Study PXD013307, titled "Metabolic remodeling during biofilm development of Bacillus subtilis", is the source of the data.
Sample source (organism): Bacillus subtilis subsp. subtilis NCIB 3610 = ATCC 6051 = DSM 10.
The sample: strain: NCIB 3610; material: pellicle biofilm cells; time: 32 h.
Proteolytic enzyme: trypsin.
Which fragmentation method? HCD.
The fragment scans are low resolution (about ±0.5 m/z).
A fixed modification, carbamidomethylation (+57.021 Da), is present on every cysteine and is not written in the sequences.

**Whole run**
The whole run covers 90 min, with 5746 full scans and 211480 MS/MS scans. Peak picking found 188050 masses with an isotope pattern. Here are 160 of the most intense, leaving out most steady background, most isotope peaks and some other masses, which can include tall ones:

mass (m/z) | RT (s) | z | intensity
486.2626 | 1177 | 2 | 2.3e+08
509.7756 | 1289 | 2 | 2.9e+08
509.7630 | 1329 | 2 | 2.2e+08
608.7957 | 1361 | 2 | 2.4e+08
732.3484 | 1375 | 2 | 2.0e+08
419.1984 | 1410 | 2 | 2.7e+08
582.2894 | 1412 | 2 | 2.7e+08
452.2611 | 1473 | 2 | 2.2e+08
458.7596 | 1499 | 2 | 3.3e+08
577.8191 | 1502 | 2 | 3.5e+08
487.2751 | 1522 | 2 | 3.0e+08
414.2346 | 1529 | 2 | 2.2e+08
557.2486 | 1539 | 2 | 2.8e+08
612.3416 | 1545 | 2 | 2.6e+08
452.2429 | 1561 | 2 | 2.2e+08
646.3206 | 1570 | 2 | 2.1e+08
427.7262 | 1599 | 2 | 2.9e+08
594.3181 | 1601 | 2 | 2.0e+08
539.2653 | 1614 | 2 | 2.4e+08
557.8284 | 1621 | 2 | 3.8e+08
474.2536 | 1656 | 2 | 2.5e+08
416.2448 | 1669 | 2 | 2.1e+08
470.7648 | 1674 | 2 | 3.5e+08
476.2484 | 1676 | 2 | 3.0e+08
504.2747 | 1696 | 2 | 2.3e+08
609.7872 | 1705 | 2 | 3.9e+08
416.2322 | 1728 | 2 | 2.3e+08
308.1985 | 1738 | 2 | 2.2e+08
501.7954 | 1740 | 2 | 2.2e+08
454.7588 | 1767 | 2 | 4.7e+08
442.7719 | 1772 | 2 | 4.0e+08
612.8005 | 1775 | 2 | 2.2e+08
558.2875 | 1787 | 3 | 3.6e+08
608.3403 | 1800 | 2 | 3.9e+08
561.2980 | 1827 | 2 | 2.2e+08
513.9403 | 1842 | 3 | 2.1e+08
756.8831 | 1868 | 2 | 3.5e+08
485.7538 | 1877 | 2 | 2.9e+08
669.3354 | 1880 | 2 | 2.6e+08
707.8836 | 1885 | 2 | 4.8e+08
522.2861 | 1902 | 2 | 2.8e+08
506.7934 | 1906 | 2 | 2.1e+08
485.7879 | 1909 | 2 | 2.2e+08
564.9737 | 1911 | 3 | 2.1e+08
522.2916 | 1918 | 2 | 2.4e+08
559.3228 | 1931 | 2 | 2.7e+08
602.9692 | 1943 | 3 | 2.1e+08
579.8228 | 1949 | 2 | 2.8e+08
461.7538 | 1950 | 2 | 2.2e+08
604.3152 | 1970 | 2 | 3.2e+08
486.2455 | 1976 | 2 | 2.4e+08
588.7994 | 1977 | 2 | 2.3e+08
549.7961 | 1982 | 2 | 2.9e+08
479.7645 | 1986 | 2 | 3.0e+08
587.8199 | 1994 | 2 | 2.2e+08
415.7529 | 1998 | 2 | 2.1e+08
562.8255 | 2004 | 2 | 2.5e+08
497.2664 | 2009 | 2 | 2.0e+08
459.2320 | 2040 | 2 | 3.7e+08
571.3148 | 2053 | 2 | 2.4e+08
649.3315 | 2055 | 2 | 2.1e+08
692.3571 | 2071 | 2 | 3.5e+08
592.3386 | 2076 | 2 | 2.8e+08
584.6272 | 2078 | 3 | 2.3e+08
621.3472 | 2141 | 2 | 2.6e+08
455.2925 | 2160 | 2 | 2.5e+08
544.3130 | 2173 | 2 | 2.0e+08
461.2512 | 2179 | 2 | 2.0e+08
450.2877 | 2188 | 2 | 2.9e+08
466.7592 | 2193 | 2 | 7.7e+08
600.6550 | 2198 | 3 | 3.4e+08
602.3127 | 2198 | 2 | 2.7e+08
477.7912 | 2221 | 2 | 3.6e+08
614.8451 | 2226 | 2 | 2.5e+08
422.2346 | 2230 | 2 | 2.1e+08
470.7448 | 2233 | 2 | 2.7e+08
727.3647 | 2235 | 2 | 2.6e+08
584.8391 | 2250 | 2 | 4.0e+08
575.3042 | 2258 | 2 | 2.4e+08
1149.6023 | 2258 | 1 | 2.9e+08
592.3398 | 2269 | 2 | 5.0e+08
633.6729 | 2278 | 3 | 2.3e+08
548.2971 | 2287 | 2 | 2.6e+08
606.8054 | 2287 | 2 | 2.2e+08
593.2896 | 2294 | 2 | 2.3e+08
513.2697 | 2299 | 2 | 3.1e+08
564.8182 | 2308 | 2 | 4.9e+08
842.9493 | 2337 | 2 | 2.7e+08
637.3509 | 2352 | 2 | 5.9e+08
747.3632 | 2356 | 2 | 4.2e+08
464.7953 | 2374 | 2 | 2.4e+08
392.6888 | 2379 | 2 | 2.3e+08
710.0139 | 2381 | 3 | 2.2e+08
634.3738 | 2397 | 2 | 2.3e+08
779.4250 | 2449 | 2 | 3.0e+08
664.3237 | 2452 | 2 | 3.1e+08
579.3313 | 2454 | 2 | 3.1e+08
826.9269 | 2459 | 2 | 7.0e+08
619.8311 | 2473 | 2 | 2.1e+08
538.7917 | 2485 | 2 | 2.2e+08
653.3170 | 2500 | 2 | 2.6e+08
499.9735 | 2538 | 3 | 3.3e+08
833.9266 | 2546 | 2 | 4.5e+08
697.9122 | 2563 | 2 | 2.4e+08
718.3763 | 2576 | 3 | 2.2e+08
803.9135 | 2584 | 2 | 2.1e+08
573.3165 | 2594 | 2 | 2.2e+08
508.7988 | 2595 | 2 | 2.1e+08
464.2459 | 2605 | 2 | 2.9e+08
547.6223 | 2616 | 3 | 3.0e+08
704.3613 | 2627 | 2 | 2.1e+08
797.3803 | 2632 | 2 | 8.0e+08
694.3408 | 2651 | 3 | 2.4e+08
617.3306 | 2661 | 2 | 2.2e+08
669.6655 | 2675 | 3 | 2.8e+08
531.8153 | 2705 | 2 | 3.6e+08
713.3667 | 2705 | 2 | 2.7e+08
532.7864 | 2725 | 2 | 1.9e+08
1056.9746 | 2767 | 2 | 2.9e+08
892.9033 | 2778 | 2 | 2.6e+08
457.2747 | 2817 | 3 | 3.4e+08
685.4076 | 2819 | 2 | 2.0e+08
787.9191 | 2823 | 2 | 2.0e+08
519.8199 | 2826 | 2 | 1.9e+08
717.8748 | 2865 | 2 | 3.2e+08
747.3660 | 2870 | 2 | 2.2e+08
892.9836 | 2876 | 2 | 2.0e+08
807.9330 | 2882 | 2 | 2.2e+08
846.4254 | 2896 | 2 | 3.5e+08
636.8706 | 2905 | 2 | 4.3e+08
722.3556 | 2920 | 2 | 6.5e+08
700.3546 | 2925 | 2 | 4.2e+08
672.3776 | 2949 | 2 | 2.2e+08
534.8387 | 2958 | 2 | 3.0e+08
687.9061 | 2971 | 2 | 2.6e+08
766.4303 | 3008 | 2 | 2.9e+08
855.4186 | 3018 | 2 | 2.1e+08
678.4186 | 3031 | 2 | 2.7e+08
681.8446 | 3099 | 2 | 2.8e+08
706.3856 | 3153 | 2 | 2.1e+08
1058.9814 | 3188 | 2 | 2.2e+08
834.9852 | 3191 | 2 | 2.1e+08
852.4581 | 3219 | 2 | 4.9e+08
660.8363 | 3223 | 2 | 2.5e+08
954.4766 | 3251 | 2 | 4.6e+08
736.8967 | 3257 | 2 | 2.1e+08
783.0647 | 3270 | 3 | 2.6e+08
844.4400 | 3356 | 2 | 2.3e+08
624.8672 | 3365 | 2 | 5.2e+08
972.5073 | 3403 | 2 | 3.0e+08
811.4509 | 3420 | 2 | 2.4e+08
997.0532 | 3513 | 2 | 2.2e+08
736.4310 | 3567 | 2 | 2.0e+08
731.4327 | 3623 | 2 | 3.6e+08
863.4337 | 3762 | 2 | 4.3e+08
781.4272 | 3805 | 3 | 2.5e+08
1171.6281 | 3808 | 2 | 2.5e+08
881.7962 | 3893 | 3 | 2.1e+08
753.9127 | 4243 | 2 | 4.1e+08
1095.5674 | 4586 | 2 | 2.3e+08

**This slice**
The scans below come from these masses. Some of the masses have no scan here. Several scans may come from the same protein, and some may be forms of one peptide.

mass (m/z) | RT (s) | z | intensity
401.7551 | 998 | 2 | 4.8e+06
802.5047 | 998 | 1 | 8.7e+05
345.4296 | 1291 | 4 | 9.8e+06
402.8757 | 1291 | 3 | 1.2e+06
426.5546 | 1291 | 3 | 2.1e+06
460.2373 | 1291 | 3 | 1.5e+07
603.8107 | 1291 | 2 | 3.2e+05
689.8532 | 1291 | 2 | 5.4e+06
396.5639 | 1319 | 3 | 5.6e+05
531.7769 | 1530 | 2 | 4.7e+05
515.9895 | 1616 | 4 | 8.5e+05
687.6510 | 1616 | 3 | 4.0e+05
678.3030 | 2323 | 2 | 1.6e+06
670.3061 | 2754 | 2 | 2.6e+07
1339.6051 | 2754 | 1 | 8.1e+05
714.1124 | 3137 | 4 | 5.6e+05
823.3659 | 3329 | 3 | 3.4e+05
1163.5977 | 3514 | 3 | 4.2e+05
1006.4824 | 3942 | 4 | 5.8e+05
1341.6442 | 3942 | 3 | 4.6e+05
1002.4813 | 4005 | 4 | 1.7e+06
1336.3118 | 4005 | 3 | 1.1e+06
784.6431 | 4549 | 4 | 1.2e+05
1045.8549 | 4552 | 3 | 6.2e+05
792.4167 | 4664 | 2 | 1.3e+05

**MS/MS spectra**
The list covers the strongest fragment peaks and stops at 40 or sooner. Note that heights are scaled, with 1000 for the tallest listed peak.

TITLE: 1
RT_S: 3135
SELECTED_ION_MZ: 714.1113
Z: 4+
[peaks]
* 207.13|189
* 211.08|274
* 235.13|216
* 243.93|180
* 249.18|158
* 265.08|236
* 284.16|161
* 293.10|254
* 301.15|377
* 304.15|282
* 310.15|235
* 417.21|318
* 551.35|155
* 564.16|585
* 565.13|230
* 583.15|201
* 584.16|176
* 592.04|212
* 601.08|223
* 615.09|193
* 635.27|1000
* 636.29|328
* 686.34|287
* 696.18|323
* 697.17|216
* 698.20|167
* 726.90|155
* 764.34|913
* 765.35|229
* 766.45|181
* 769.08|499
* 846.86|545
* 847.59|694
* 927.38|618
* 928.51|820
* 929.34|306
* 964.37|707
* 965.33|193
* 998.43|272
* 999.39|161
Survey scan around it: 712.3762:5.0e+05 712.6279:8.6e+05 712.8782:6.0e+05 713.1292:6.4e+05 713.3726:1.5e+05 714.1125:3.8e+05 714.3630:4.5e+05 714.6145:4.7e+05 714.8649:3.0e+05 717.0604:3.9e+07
Fragment ions:
mz,ion
635.27,y5
764.34,y6
928.51,b18(2+)
964.37,b19(2+)
927.38,y7
564.16,y4
846.86,b17(2+)
769.08,b15(2+)
636.29,y5 M+1
417.21,y3
304.15,y2
998.43,y8
565.13,y4 M+1
765.35,y6 M+1
999.39,y8 M+1
551.35,b5
Leading candidate: KIPLVFGSDAHQAGDVGYAYEAFLER
Match confidence: 0.90
Also possible: none found

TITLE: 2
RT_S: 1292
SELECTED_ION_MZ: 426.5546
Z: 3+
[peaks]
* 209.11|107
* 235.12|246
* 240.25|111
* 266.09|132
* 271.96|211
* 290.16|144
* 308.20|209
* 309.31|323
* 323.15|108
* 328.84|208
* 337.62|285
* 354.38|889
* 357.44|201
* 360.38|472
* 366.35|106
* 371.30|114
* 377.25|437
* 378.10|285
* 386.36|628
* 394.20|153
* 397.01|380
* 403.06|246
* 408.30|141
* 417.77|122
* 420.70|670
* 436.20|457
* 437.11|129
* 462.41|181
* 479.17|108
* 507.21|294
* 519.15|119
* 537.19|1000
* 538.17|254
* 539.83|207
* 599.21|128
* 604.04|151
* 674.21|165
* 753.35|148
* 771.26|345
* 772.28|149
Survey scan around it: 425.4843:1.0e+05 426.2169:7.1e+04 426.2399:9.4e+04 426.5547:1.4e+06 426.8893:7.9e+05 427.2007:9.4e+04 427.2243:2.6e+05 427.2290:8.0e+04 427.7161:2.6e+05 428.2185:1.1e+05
Fragment ions:
mz,ion
537.19,y4
420.70,prec-H2O(3+)
386.36,y6(2+)
360.38,y9(3+)
436.20,y3
771.26,y6
507.21,b6
337.62,y5(2+)
538.17,y4 M+1
403.06,y11(3+)
539.83,y9(2+)
674.21,y5
394.20,b5
772.28,y6 M+1
437.11,y3 M+1
519.15,y4-H2O
371.30,b8(2+)
Leading candidate: AGAHGIPHTFNR
Match confidence: 0.99
Also possible: none found

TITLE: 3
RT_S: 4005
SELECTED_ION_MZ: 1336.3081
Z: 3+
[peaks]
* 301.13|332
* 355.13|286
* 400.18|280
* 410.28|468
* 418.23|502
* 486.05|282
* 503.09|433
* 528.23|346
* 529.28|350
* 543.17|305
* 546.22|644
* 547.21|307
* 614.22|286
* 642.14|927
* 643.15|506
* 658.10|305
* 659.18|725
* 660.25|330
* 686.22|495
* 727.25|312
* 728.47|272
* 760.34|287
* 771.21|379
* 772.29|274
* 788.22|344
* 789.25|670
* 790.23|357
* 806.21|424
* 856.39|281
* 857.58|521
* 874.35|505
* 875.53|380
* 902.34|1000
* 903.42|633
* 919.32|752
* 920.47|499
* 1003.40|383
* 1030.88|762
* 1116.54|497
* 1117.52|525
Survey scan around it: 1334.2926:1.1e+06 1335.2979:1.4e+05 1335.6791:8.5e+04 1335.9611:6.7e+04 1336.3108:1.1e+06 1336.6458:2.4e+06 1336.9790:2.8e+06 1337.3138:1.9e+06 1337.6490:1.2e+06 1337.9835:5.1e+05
Fragment ions:
mz,ion
919.32,b9
659.18,b7 or y6
546.22,y5
874.35,y8
418.23,y4
920.47,b9 M+1
1116.54,y10
503.09,b5
806.21,b8
1003.40,y9
788.22,b8-H2O
547.21,y5 M+1
760.34,y7
486.05,b5-NH3
856.39,y8-H2O
400.18,y4-H2O
Leading candidate: GMANEGVFLPPSQFEGLFLSTAHTDEDIENTIQAAEK
Match confidence: 0.90
Also possible: none found

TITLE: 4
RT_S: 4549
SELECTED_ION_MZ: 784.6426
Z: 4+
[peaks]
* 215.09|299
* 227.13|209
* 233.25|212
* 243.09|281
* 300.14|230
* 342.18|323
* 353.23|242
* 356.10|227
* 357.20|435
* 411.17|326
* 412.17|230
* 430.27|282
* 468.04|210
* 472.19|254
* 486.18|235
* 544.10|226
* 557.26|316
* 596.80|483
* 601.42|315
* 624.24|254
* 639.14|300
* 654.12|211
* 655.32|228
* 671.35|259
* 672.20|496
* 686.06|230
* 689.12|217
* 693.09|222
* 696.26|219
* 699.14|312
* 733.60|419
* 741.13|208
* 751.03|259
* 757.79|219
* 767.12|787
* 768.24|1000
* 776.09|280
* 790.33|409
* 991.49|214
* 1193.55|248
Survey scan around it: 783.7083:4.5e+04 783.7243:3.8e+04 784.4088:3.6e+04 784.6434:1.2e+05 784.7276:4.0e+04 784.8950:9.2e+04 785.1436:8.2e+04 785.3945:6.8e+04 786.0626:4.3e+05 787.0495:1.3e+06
Fragment ions:
mz,ion
596.80,y11(2+)
733.60,y13(2+)
790.33,y14(2+)
699.14,y6
243.09,b2-H2O
624.24,y5-H2O
233.25,a2
Leading candidate: IFDIDGNEYIDYVLSWGPLILGHTNDR
Match confidence: 0.60
Also possible: none found

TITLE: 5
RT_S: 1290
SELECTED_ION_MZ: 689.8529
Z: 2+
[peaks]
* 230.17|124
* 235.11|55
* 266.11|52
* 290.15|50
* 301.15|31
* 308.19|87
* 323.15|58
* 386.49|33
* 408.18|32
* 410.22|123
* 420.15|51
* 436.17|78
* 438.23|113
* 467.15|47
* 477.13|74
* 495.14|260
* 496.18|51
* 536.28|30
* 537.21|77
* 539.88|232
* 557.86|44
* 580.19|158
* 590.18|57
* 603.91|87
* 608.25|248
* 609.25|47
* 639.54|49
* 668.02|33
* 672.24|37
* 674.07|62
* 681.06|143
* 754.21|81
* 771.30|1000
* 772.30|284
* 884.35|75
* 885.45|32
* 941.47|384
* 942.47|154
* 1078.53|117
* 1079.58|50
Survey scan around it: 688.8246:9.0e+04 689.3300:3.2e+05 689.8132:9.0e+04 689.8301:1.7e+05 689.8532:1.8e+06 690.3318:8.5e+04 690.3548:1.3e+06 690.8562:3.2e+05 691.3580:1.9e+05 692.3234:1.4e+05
Compared with scan 2, the neutral mass is about 101.05 Da heavier. The two peak together, so the shorter may have broken off the longer in the ion source. Recurring here: scan 2's y3, y4, y6 and y9(2+). Shifted by that mass: scan 2's b5 to 495.14 (b6 here), b6 to 608.25 (b7 here).
Fragment ions:
mz,ion
771.30,y6
941.47,y8
772.30,y6 M+1
495.14,b6
608.25,b7
539.88,y9(2+)
580.19,a7
942.47,y8 M+1
681.06,prec-H2O(2+)
230.17,b3
410.22,a5
1078.53,y9
438.23,b5
603.91,y11(2+)
754.21,y6-NH3
436.17,y3
537.21,y4
884.35,y7
477.13,b6-H2O
590.18,b7-H2O
496.18,b6 M+1
420.15,b5-H2O
1079.58,y9 M+1
609.25,b7 M+1
467.15,a6
885.45,y7 M+1
301.15,b4
Leading candidate: TAGAHGIPHTFNR
Match confidence: 0.99
Also possible: none found

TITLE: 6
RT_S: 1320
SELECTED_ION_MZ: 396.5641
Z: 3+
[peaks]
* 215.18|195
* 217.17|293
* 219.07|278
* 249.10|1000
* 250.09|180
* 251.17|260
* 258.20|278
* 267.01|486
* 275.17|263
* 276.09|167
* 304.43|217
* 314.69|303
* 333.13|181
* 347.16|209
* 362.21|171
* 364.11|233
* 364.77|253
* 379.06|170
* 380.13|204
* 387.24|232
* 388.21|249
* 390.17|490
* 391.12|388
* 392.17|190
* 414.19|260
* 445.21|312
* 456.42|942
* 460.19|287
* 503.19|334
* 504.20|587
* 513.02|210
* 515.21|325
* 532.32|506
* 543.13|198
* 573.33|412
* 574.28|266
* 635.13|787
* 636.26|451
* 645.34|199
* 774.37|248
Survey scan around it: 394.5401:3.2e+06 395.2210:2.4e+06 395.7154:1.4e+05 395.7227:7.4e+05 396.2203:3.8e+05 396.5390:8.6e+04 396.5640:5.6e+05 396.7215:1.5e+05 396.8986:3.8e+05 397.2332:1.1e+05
Fragment ions:
mz,ion
249.10,a2
456.42,y8(2+)
532.32,y5
267.01,y5(2+)
445.21,y4
275.17,y2
414.19,b3
388.21,y3
774.37,y7
645.34,y6
543.13,b4
Leading candidate: YIHEISGLKK
Match confidence: 0.99
Also possible: none found

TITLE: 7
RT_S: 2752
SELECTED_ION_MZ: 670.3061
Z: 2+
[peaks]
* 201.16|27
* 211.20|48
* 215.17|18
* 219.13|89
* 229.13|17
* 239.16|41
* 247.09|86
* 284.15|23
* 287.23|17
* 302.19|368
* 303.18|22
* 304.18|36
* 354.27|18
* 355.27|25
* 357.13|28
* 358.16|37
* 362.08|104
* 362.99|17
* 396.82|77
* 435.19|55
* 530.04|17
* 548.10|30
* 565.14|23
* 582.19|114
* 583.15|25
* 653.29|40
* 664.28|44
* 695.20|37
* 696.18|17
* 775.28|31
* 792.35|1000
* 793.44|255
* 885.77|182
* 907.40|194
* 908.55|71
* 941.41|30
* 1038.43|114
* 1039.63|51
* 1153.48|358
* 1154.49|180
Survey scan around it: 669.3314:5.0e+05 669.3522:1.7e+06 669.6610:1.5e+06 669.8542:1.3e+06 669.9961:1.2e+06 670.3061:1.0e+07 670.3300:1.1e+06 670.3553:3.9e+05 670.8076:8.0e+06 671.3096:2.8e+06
Fragment ions:
mz,ion
792.35,y6
302.19,b3
1153.48,y9
793.44,y6 M+1
907.40,y7
1154.49,y9 M+1
1038.43,y8
582.19,y4
396.82,y6(2+)
908.55,y7 M+1
435.19,y3
1039.63,y8 M+1
695.20,y5
304.18,y2
775.28,y6-NH3
548.10,b5
583.15,y4 M+1
284.15,b3-H2O
565.14,y4-NH3
696.18,y5 M+1
Leading candidate: SVDMDPIFMER
Match confidence: 0.99
Also possible: none found

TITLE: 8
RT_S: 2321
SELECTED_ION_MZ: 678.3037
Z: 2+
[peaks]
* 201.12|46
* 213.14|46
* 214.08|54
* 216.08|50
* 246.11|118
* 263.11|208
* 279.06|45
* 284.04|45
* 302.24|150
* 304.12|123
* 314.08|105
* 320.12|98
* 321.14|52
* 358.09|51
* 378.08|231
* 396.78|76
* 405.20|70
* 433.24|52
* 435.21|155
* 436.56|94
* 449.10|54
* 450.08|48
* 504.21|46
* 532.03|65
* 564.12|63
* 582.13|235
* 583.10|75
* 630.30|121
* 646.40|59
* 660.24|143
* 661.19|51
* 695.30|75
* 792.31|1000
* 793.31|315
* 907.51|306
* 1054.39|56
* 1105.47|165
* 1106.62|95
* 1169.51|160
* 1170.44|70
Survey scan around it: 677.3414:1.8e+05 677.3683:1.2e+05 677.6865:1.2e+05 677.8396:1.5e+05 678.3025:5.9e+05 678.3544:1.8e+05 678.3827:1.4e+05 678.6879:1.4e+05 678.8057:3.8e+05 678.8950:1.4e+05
Against scan 7, this peptide measures about 16.00 Da heavier. Shared peaks include that scan's b3, y2, y3, y4, y5, y6, y6(2+) and y7. Shifted by that mass: that scan's y8 to 1054.39, y9 to 1169.51.
Fragment ions:
mz,ion
792.31,y6
793.31,y6 M+1
907.51,y7
582.13,y4
1169.51,y9
435.21,y3
302.24,b3
304.12,y2
396.78,y6(2+)
695.30,y5
583.10,y4 M+1
1170.44,y9 M+1
1054.39,y8
449.10,b4
284.04,b3-H2O
Leading candidate: SVDM(+15.99)DPIFMER
Match confidence: 0.99
Also possible: none found

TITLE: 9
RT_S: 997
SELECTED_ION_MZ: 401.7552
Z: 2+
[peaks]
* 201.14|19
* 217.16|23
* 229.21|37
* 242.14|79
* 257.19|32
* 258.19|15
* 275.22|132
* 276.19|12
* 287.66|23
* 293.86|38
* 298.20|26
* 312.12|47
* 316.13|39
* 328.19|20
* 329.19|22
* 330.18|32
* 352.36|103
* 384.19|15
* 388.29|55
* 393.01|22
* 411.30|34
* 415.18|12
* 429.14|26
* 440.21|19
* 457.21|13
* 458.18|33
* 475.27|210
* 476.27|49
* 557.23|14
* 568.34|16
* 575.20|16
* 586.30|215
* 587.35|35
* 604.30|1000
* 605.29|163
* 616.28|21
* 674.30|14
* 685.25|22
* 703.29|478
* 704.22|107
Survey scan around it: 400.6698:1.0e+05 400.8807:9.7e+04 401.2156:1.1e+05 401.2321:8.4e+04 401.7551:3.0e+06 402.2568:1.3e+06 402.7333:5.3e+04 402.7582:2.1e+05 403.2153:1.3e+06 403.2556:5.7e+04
Fragment ions:
mz,ion
604.30,y5
703.29,y6
586.30,y5-H2O
475.27,y4
605.29,y5 M+1
275.22,y2
704.22,y6 M+1
352.36,y6(2+)
388.29,y3
476.27,y4 M+1
458.18,y4-NH3
257.19,y2-H2O
415.18,b4
Leading candidate: VVESLKK
Match confidence: 0.95
Also possible: none found

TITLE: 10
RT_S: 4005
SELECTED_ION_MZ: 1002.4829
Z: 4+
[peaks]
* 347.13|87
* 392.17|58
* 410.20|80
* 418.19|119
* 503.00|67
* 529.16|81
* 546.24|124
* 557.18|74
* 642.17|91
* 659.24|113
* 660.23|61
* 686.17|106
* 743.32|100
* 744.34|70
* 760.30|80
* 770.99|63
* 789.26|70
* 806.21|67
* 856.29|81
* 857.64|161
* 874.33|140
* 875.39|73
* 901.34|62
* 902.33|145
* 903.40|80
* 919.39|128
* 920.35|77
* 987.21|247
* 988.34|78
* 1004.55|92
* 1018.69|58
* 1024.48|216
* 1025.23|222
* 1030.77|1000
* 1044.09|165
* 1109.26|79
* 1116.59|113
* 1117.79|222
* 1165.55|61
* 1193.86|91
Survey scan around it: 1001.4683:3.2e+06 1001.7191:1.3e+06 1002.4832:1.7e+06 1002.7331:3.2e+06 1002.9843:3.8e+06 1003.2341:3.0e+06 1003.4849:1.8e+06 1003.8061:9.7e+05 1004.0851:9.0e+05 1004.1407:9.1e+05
Same neutral mass as scan 3, at another charge and at about the same time. The peaks in common include scan 3's b5, b8, b9, y4, y5, y7, y8 and y10.
Fragment ions:
mz,ion
987.21,y18(2+)
857.64,y15(2+)
902.33,b9-NH3
874.33,y8
919.39,b9
546.24,y5
418.19,y4
1116.59,y10
659.24,b7 or y6
743.32,y7-NH3
642.17,b7-NH3
347.13,y3
529.16,y5-NH3
760.30,y7
903.40,b9-NH3 M+1
920.35,b9 M+1
557.18,b11(2+)
875.39,y8 M+1
789.26,b8-NH3
503.00,b5
806.21,b8
901.34,b9-H2O
Leading candidate: GMANEGVFLPPSQFEGLFLSTAHTDEDIENTIQAAEK
Match confidence: 0.90
Also possible: none found

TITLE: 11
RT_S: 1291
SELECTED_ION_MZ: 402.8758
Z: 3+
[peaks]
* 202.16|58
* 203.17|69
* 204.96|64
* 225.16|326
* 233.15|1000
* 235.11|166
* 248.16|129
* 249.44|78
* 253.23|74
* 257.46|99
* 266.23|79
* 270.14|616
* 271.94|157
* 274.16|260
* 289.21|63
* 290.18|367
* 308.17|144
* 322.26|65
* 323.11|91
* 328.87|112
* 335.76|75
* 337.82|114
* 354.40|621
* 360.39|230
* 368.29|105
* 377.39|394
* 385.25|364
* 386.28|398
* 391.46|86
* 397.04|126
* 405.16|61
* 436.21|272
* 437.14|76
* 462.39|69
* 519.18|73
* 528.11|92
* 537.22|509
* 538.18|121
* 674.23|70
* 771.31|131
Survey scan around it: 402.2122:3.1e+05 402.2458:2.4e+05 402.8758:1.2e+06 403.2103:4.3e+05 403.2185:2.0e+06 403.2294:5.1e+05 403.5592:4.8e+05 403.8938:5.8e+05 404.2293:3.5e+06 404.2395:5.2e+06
Against scan 2, this peptide measures about 71.04 Da lighter. The two peak together, so the shorter may have broken off the longer in the ion source. The peaks in common include that scan's y4, y5, y5(2+) and y9(3+). Shifted by that mass, divided by the ion's charge: scan 2's b5 to 323.11 (b4 here), b8(2+) to 335.76 (b7(2+) here).
Fragment ions:
mz,ion
537.22,y4
386.28,y6(2+) or b8(2+)
377.39,b8-H2O(2+) or y6-H2O(2+)
436.21,y3 or b5
360.39,y9(3+)
771.31,y6 or b8
248.16,b3-H2O
397.04,prec-H2O(3+)
538.18,y4 M+1
337.82,y5(2+)
328.87,y5-H2O(2+)
323.11,b4
266.23,b3
335.76,b7(2+)
519.18,y4-H2O
674.23,y5
462.39,y8-H2O(2+)
289.21,y2
Leading candidate: GAHGIPHTFNR
Match confidence: 0.99
Also possible: none found

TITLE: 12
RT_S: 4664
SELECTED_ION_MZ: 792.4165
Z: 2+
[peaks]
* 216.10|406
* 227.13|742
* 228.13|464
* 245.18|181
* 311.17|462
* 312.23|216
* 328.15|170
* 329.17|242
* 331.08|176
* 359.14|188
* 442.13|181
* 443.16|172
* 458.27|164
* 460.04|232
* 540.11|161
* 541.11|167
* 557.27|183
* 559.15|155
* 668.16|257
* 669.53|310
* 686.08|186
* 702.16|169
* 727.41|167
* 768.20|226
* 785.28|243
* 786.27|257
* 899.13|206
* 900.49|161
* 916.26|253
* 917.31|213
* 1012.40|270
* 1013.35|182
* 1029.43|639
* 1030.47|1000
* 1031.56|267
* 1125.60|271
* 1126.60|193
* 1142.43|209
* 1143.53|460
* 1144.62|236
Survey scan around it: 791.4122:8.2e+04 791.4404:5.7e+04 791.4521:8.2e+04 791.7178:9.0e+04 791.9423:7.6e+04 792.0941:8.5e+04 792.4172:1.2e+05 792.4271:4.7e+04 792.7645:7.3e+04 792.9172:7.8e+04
Fragment ions:
mz,ion
1012.40,b10
785.28,y8
702.16,b6
458.27,y4 or b4
Leading candidate: EAQ(+0.98)KLMPGGVNSPVR
Match confidence: 0.50
Also possible: EAQKLMPGGVNSPVR at M+1 (confidence 0.10); EAQKLMPGGVN(+0.98)SPVR (confidence 0.05)

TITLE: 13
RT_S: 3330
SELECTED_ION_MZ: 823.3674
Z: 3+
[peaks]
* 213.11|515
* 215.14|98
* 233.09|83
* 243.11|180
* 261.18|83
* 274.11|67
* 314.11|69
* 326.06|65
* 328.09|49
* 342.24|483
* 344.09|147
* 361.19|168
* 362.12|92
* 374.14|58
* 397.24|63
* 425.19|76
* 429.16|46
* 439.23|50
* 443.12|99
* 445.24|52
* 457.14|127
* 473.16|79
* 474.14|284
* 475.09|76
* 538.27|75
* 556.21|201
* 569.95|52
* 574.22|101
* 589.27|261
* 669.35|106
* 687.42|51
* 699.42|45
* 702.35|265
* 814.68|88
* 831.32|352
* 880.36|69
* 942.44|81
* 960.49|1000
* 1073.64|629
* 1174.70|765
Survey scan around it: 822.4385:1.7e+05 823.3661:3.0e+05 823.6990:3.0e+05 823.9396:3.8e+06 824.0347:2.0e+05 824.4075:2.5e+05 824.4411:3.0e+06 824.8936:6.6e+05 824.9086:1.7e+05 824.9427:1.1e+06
Fragment ions: none made
Leading candidate: no reliable match

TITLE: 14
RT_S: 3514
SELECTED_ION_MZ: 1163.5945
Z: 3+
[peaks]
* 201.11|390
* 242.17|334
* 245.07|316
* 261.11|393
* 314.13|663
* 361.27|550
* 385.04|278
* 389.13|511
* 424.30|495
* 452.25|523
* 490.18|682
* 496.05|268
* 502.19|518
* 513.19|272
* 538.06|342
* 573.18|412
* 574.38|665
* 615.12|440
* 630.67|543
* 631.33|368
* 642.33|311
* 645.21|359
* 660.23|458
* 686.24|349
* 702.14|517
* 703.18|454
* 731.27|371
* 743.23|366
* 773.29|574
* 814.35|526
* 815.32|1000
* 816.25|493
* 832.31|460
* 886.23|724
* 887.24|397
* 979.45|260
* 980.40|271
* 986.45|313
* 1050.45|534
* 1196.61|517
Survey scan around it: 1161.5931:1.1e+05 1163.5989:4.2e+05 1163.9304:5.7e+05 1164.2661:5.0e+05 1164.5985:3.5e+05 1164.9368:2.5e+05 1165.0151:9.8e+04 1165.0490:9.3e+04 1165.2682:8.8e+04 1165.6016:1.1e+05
Fragment ions:
mz,ion
815.32,b7
886.23,b8
490.18,y4
314.13,b3
361.27,y3
1050.45,y10
702.14,b6
816.25,b7 M+1
832.31,y8
660.23,y6
887.24,b8 M+1
201.11,b2
731.27,y7
242.17,y2-H2O
979.45,y9
Leading candidate: AEIMEQIAPSGPIYQAGTLSGNPLAM(+15.99)TAGLETLK
Match confidence: 0.90
Also possible: none found

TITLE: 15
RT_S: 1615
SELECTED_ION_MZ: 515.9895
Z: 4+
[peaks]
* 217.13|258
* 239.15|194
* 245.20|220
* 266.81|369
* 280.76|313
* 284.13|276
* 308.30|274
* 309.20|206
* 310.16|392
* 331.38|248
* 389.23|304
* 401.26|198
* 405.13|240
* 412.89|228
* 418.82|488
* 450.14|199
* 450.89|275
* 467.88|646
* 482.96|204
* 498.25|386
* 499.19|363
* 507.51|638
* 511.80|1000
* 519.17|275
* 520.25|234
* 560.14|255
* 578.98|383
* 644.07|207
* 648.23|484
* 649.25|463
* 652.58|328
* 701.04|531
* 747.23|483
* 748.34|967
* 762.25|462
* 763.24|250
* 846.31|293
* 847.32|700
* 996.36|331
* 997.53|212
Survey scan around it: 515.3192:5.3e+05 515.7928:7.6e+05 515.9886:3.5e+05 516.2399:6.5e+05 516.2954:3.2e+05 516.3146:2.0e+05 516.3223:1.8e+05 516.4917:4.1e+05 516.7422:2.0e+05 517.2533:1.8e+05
Fragment ions:
mz,ion
511.80,prec-H2O(4+)
467.88,y12(3+)
701.04,y12(2+)
762.25,y7
310.16,b3
578.98,y10(2+)
996.36,y9
652.58,y11(2+)
280.76,b5(2+)
389.23,y3
560.14,b5
763.24,y7 M+1
331.38,b6(2+)
405.13,b4-H2O
997.53,y9 M+1
450.14,y8(2+)
Leading candidate: DGHIHTPFCPHGSNDTLR
Match confidence: 0.99
Also possible: none found

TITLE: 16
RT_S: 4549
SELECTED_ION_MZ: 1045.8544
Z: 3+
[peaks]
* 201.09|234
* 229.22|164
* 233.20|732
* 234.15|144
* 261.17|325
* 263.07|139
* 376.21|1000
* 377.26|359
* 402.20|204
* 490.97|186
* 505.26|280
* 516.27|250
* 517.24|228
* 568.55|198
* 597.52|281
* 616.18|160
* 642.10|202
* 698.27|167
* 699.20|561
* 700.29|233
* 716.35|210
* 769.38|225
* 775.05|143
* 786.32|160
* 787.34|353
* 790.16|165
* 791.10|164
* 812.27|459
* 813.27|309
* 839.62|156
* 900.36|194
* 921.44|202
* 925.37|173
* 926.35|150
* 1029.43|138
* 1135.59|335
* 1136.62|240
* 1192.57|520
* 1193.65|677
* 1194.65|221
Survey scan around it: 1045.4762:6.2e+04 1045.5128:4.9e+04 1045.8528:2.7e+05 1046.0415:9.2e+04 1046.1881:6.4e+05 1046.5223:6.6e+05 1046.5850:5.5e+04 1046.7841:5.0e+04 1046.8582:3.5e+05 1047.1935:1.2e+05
Fragment ions:
mz,ion
376.21,b3
233.20,a2
699.20,y6
1192.57,y11
812.27,y7
377.26,b3 M+1
1135.59,y10
261.17,b2
813.27,y7 M+1
505.26,y4
1136.62,y10 M+1
700.29,y6 M+1
642.10,y5
921.44,y16(2+)
568.55,y10(2+)
925.37,y8
790.16,y14(2+)
839.62,y15(2+)
Leading candidate: IFDIDGNEYIDYVLSWGPLILGHTNDR
Match confidence: 0.99
Also possible: none found

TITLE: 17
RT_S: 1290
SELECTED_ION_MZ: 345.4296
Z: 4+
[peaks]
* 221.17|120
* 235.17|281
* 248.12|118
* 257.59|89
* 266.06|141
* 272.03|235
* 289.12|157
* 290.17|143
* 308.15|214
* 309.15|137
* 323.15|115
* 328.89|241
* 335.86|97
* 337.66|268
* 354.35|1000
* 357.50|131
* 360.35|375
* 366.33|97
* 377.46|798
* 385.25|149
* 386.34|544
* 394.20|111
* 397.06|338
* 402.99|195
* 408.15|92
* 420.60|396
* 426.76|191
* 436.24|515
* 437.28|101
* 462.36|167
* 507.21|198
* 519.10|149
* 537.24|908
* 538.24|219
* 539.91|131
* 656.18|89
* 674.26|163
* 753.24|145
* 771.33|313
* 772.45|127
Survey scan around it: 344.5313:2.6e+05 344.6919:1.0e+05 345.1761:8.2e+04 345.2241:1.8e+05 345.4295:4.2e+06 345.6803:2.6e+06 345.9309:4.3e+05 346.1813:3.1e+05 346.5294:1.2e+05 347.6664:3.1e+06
Same neutral mass as scan 5, in a different charge state and at about the same time. The peaks in common include that scan's y3, y4, y6 and y9(2+).
Fragment ions:
mz,ion
537.24,y4
386.34,y6(2+)
436.24,y3
360.35,y9(3+)
771.33,y6
337.66,y5(2+)
538.24,y4 M+1
674.26,y5
289.12,y2
539.91,y9(2+)
772.45,y6 M+1
248.12,b6(2+)
437.28,y3 M+1
Leading candidate: TAGAHGIPHTFNR
Match confidence: 0.99
Also possible: none found

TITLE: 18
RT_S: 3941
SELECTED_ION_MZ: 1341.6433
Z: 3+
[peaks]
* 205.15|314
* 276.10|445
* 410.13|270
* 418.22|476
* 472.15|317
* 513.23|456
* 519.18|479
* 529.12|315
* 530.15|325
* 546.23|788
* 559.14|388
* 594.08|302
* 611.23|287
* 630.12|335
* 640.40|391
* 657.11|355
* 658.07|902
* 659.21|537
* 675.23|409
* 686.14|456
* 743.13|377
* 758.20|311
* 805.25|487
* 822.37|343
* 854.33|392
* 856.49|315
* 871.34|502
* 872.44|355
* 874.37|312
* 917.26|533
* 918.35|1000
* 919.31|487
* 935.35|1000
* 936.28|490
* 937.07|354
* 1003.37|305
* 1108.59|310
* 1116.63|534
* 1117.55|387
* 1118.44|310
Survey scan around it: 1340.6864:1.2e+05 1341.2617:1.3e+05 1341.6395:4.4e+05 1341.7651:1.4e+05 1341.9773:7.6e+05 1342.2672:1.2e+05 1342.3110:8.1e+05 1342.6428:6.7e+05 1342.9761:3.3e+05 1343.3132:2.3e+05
Against scan 10, this peptide measures about 16.01 Da heavier. Shared peaks include scan 10's y4, y5, y8 and y10. Moved by the same mass: scan 10's b5 to 519.18, b8 to 822.37, b9 to 935.35.
Fragment ions:
mz,ion
935.35,b9
546.23,y5
1116.63,y10
936.28,b9 M+1
519.18,b5
418.22,y4
276.10,y2 or b3
675.23,b7
1117.55,y10 M+1
822.37,b8
205.15,b2
874.37,y8
1003.37,y9
Leading candidate: GM(+15.99)ANEGVFLPPSQFEGLFLSTAHTDEDIENTIQAAEK
Match confidence: 0.90
Also possible: none found

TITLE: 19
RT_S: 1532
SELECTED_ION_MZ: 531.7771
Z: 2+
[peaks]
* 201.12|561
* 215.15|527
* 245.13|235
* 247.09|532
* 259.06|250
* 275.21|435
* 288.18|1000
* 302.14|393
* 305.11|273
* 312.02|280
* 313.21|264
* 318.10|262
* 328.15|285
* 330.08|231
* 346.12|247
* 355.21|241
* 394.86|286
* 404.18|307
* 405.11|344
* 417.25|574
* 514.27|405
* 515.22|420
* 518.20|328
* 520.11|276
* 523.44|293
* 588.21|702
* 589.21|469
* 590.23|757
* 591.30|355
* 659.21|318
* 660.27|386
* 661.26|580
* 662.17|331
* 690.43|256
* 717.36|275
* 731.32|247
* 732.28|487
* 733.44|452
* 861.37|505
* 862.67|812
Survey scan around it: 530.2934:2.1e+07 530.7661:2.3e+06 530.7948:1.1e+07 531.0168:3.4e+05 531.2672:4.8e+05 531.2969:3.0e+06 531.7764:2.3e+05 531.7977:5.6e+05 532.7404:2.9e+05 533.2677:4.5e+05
Fragment ions:
mz,ion
588.21,y5
247.09,a2
275.21,y2 or b2
394.86,y7(2+)
328.15,b3-H2O
717.36,y6
318.10,a3
346.12,b3
Leading candidate: (-17.03)-QYAEEALKK
Match confidence: 0.90
Also possible: none found

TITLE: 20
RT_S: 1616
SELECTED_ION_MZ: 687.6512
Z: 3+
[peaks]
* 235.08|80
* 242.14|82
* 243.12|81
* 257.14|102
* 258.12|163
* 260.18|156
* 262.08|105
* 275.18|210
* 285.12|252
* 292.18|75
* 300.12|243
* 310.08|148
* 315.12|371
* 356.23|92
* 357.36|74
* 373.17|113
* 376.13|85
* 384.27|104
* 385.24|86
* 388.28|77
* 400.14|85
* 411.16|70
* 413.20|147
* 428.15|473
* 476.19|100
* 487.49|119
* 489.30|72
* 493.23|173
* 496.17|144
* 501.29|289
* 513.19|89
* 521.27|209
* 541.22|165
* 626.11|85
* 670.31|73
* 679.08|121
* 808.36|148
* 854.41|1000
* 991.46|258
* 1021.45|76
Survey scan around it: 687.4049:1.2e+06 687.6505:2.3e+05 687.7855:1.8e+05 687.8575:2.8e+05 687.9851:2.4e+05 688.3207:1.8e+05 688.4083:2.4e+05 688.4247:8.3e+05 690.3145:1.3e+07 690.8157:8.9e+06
Fragment ions:
mz,ion
428.15,b11-H2O(3+)
501.29,y13(3+)
310.08,b3
679.08,b12(2+)
388.28,b10(3+)
292.18,b3-H2O
Leading candidate: DGHIHTPFCPHGSNDTLR
Match confidence: 0.45
Also possible: none found

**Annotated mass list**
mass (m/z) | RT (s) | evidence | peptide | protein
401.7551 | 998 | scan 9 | VVESLKK | hemL
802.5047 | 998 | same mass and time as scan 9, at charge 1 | VVESLKK | hemL
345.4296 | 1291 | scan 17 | TAGAHGIPHTFNR | hemL
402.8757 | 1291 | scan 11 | GAHGIPHTFNR | hemL
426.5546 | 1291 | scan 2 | AGAHGIPHTFNR | hemL
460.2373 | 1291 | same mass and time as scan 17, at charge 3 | TAGAHGIPHTFNR | hemL
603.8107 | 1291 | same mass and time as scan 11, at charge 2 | GAHGIPHTFNR | hemL
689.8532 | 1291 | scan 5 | TAGAHGIPHTFNR | hemL
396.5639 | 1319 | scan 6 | YIHEISGLKK | hisK
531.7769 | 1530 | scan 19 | (-17.03)-QYAEEALKK | hisK
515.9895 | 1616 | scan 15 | DGHIHTPFCPHGSNDTLR | hisK
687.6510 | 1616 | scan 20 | DGHIHTPFCPHGSNDTLR (only a guess) | hisK, if the peptide is right
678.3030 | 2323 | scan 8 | SVDM(+15.99)DPIFMER | hemL
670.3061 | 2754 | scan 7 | SVDMDPIFMER | hemL
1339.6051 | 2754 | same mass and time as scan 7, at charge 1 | SVDMDPIFMER | hemL
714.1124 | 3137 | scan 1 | KIPLVFGSDAHQAGDVGYAYEAFLER | hisK
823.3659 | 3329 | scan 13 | no label | -
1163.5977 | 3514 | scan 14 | AEIMEQIAPSGPIYQAGTLSGNPLAM(+15.99)TAGLETLK | hemL
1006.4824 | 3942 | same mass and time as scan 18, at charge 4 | GM(+15.99)ANEGVFLPPSQFEGLFLSTAHTDEDIENTIQAAEK | hemL
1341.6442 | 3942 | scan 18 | GM(+15.99)ANEGVFLPPSQFEGLFLSTAHTDEDIENTIQAAEK | hemL
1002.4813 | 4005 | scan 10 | GMANEGVFLPPSQFEGLFLSTAHTDEDIENTIQAAEK | hemL
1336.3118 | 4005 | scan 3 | GMANEGVFLPPSQFEGLFLSTAHTDEDIENTIQAAEK | hemL
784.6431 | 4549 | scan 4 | IFDIDGNEYIDYVLSWGPLILGHTNDR (uncertain) | hemL, if the peptide is right
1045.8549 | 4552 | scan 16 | IFDIDGNEYIDYVLSWGPLILGHTNDR | hemL
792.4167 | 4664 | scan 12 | EAQ(+0.98)KLMPGGVNSPVR (only a guess) | hemL, if the peptide is right

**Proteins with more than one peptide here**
- Scans 1, 6, 15 and 19: 4 peptides of Histidinol-phosphatase (hisK, O34411). These scans cover residues 5-31, 67-76 and 242-267 of its 268 residues. Scan 20 may belong here too.
- Scans 2, 3, 5, 7, 8, 9, 10, 11, 14, 16, 17 and 18: 8 peptides of Glutamate-1-semialdehyde 2,1-aminomutase (hemL, P30949). These scans cover residues 31-41, 47-80, 283-316, 340-352 and 386-422 of its 430 residues. Scans 4 and 12 may belong here too.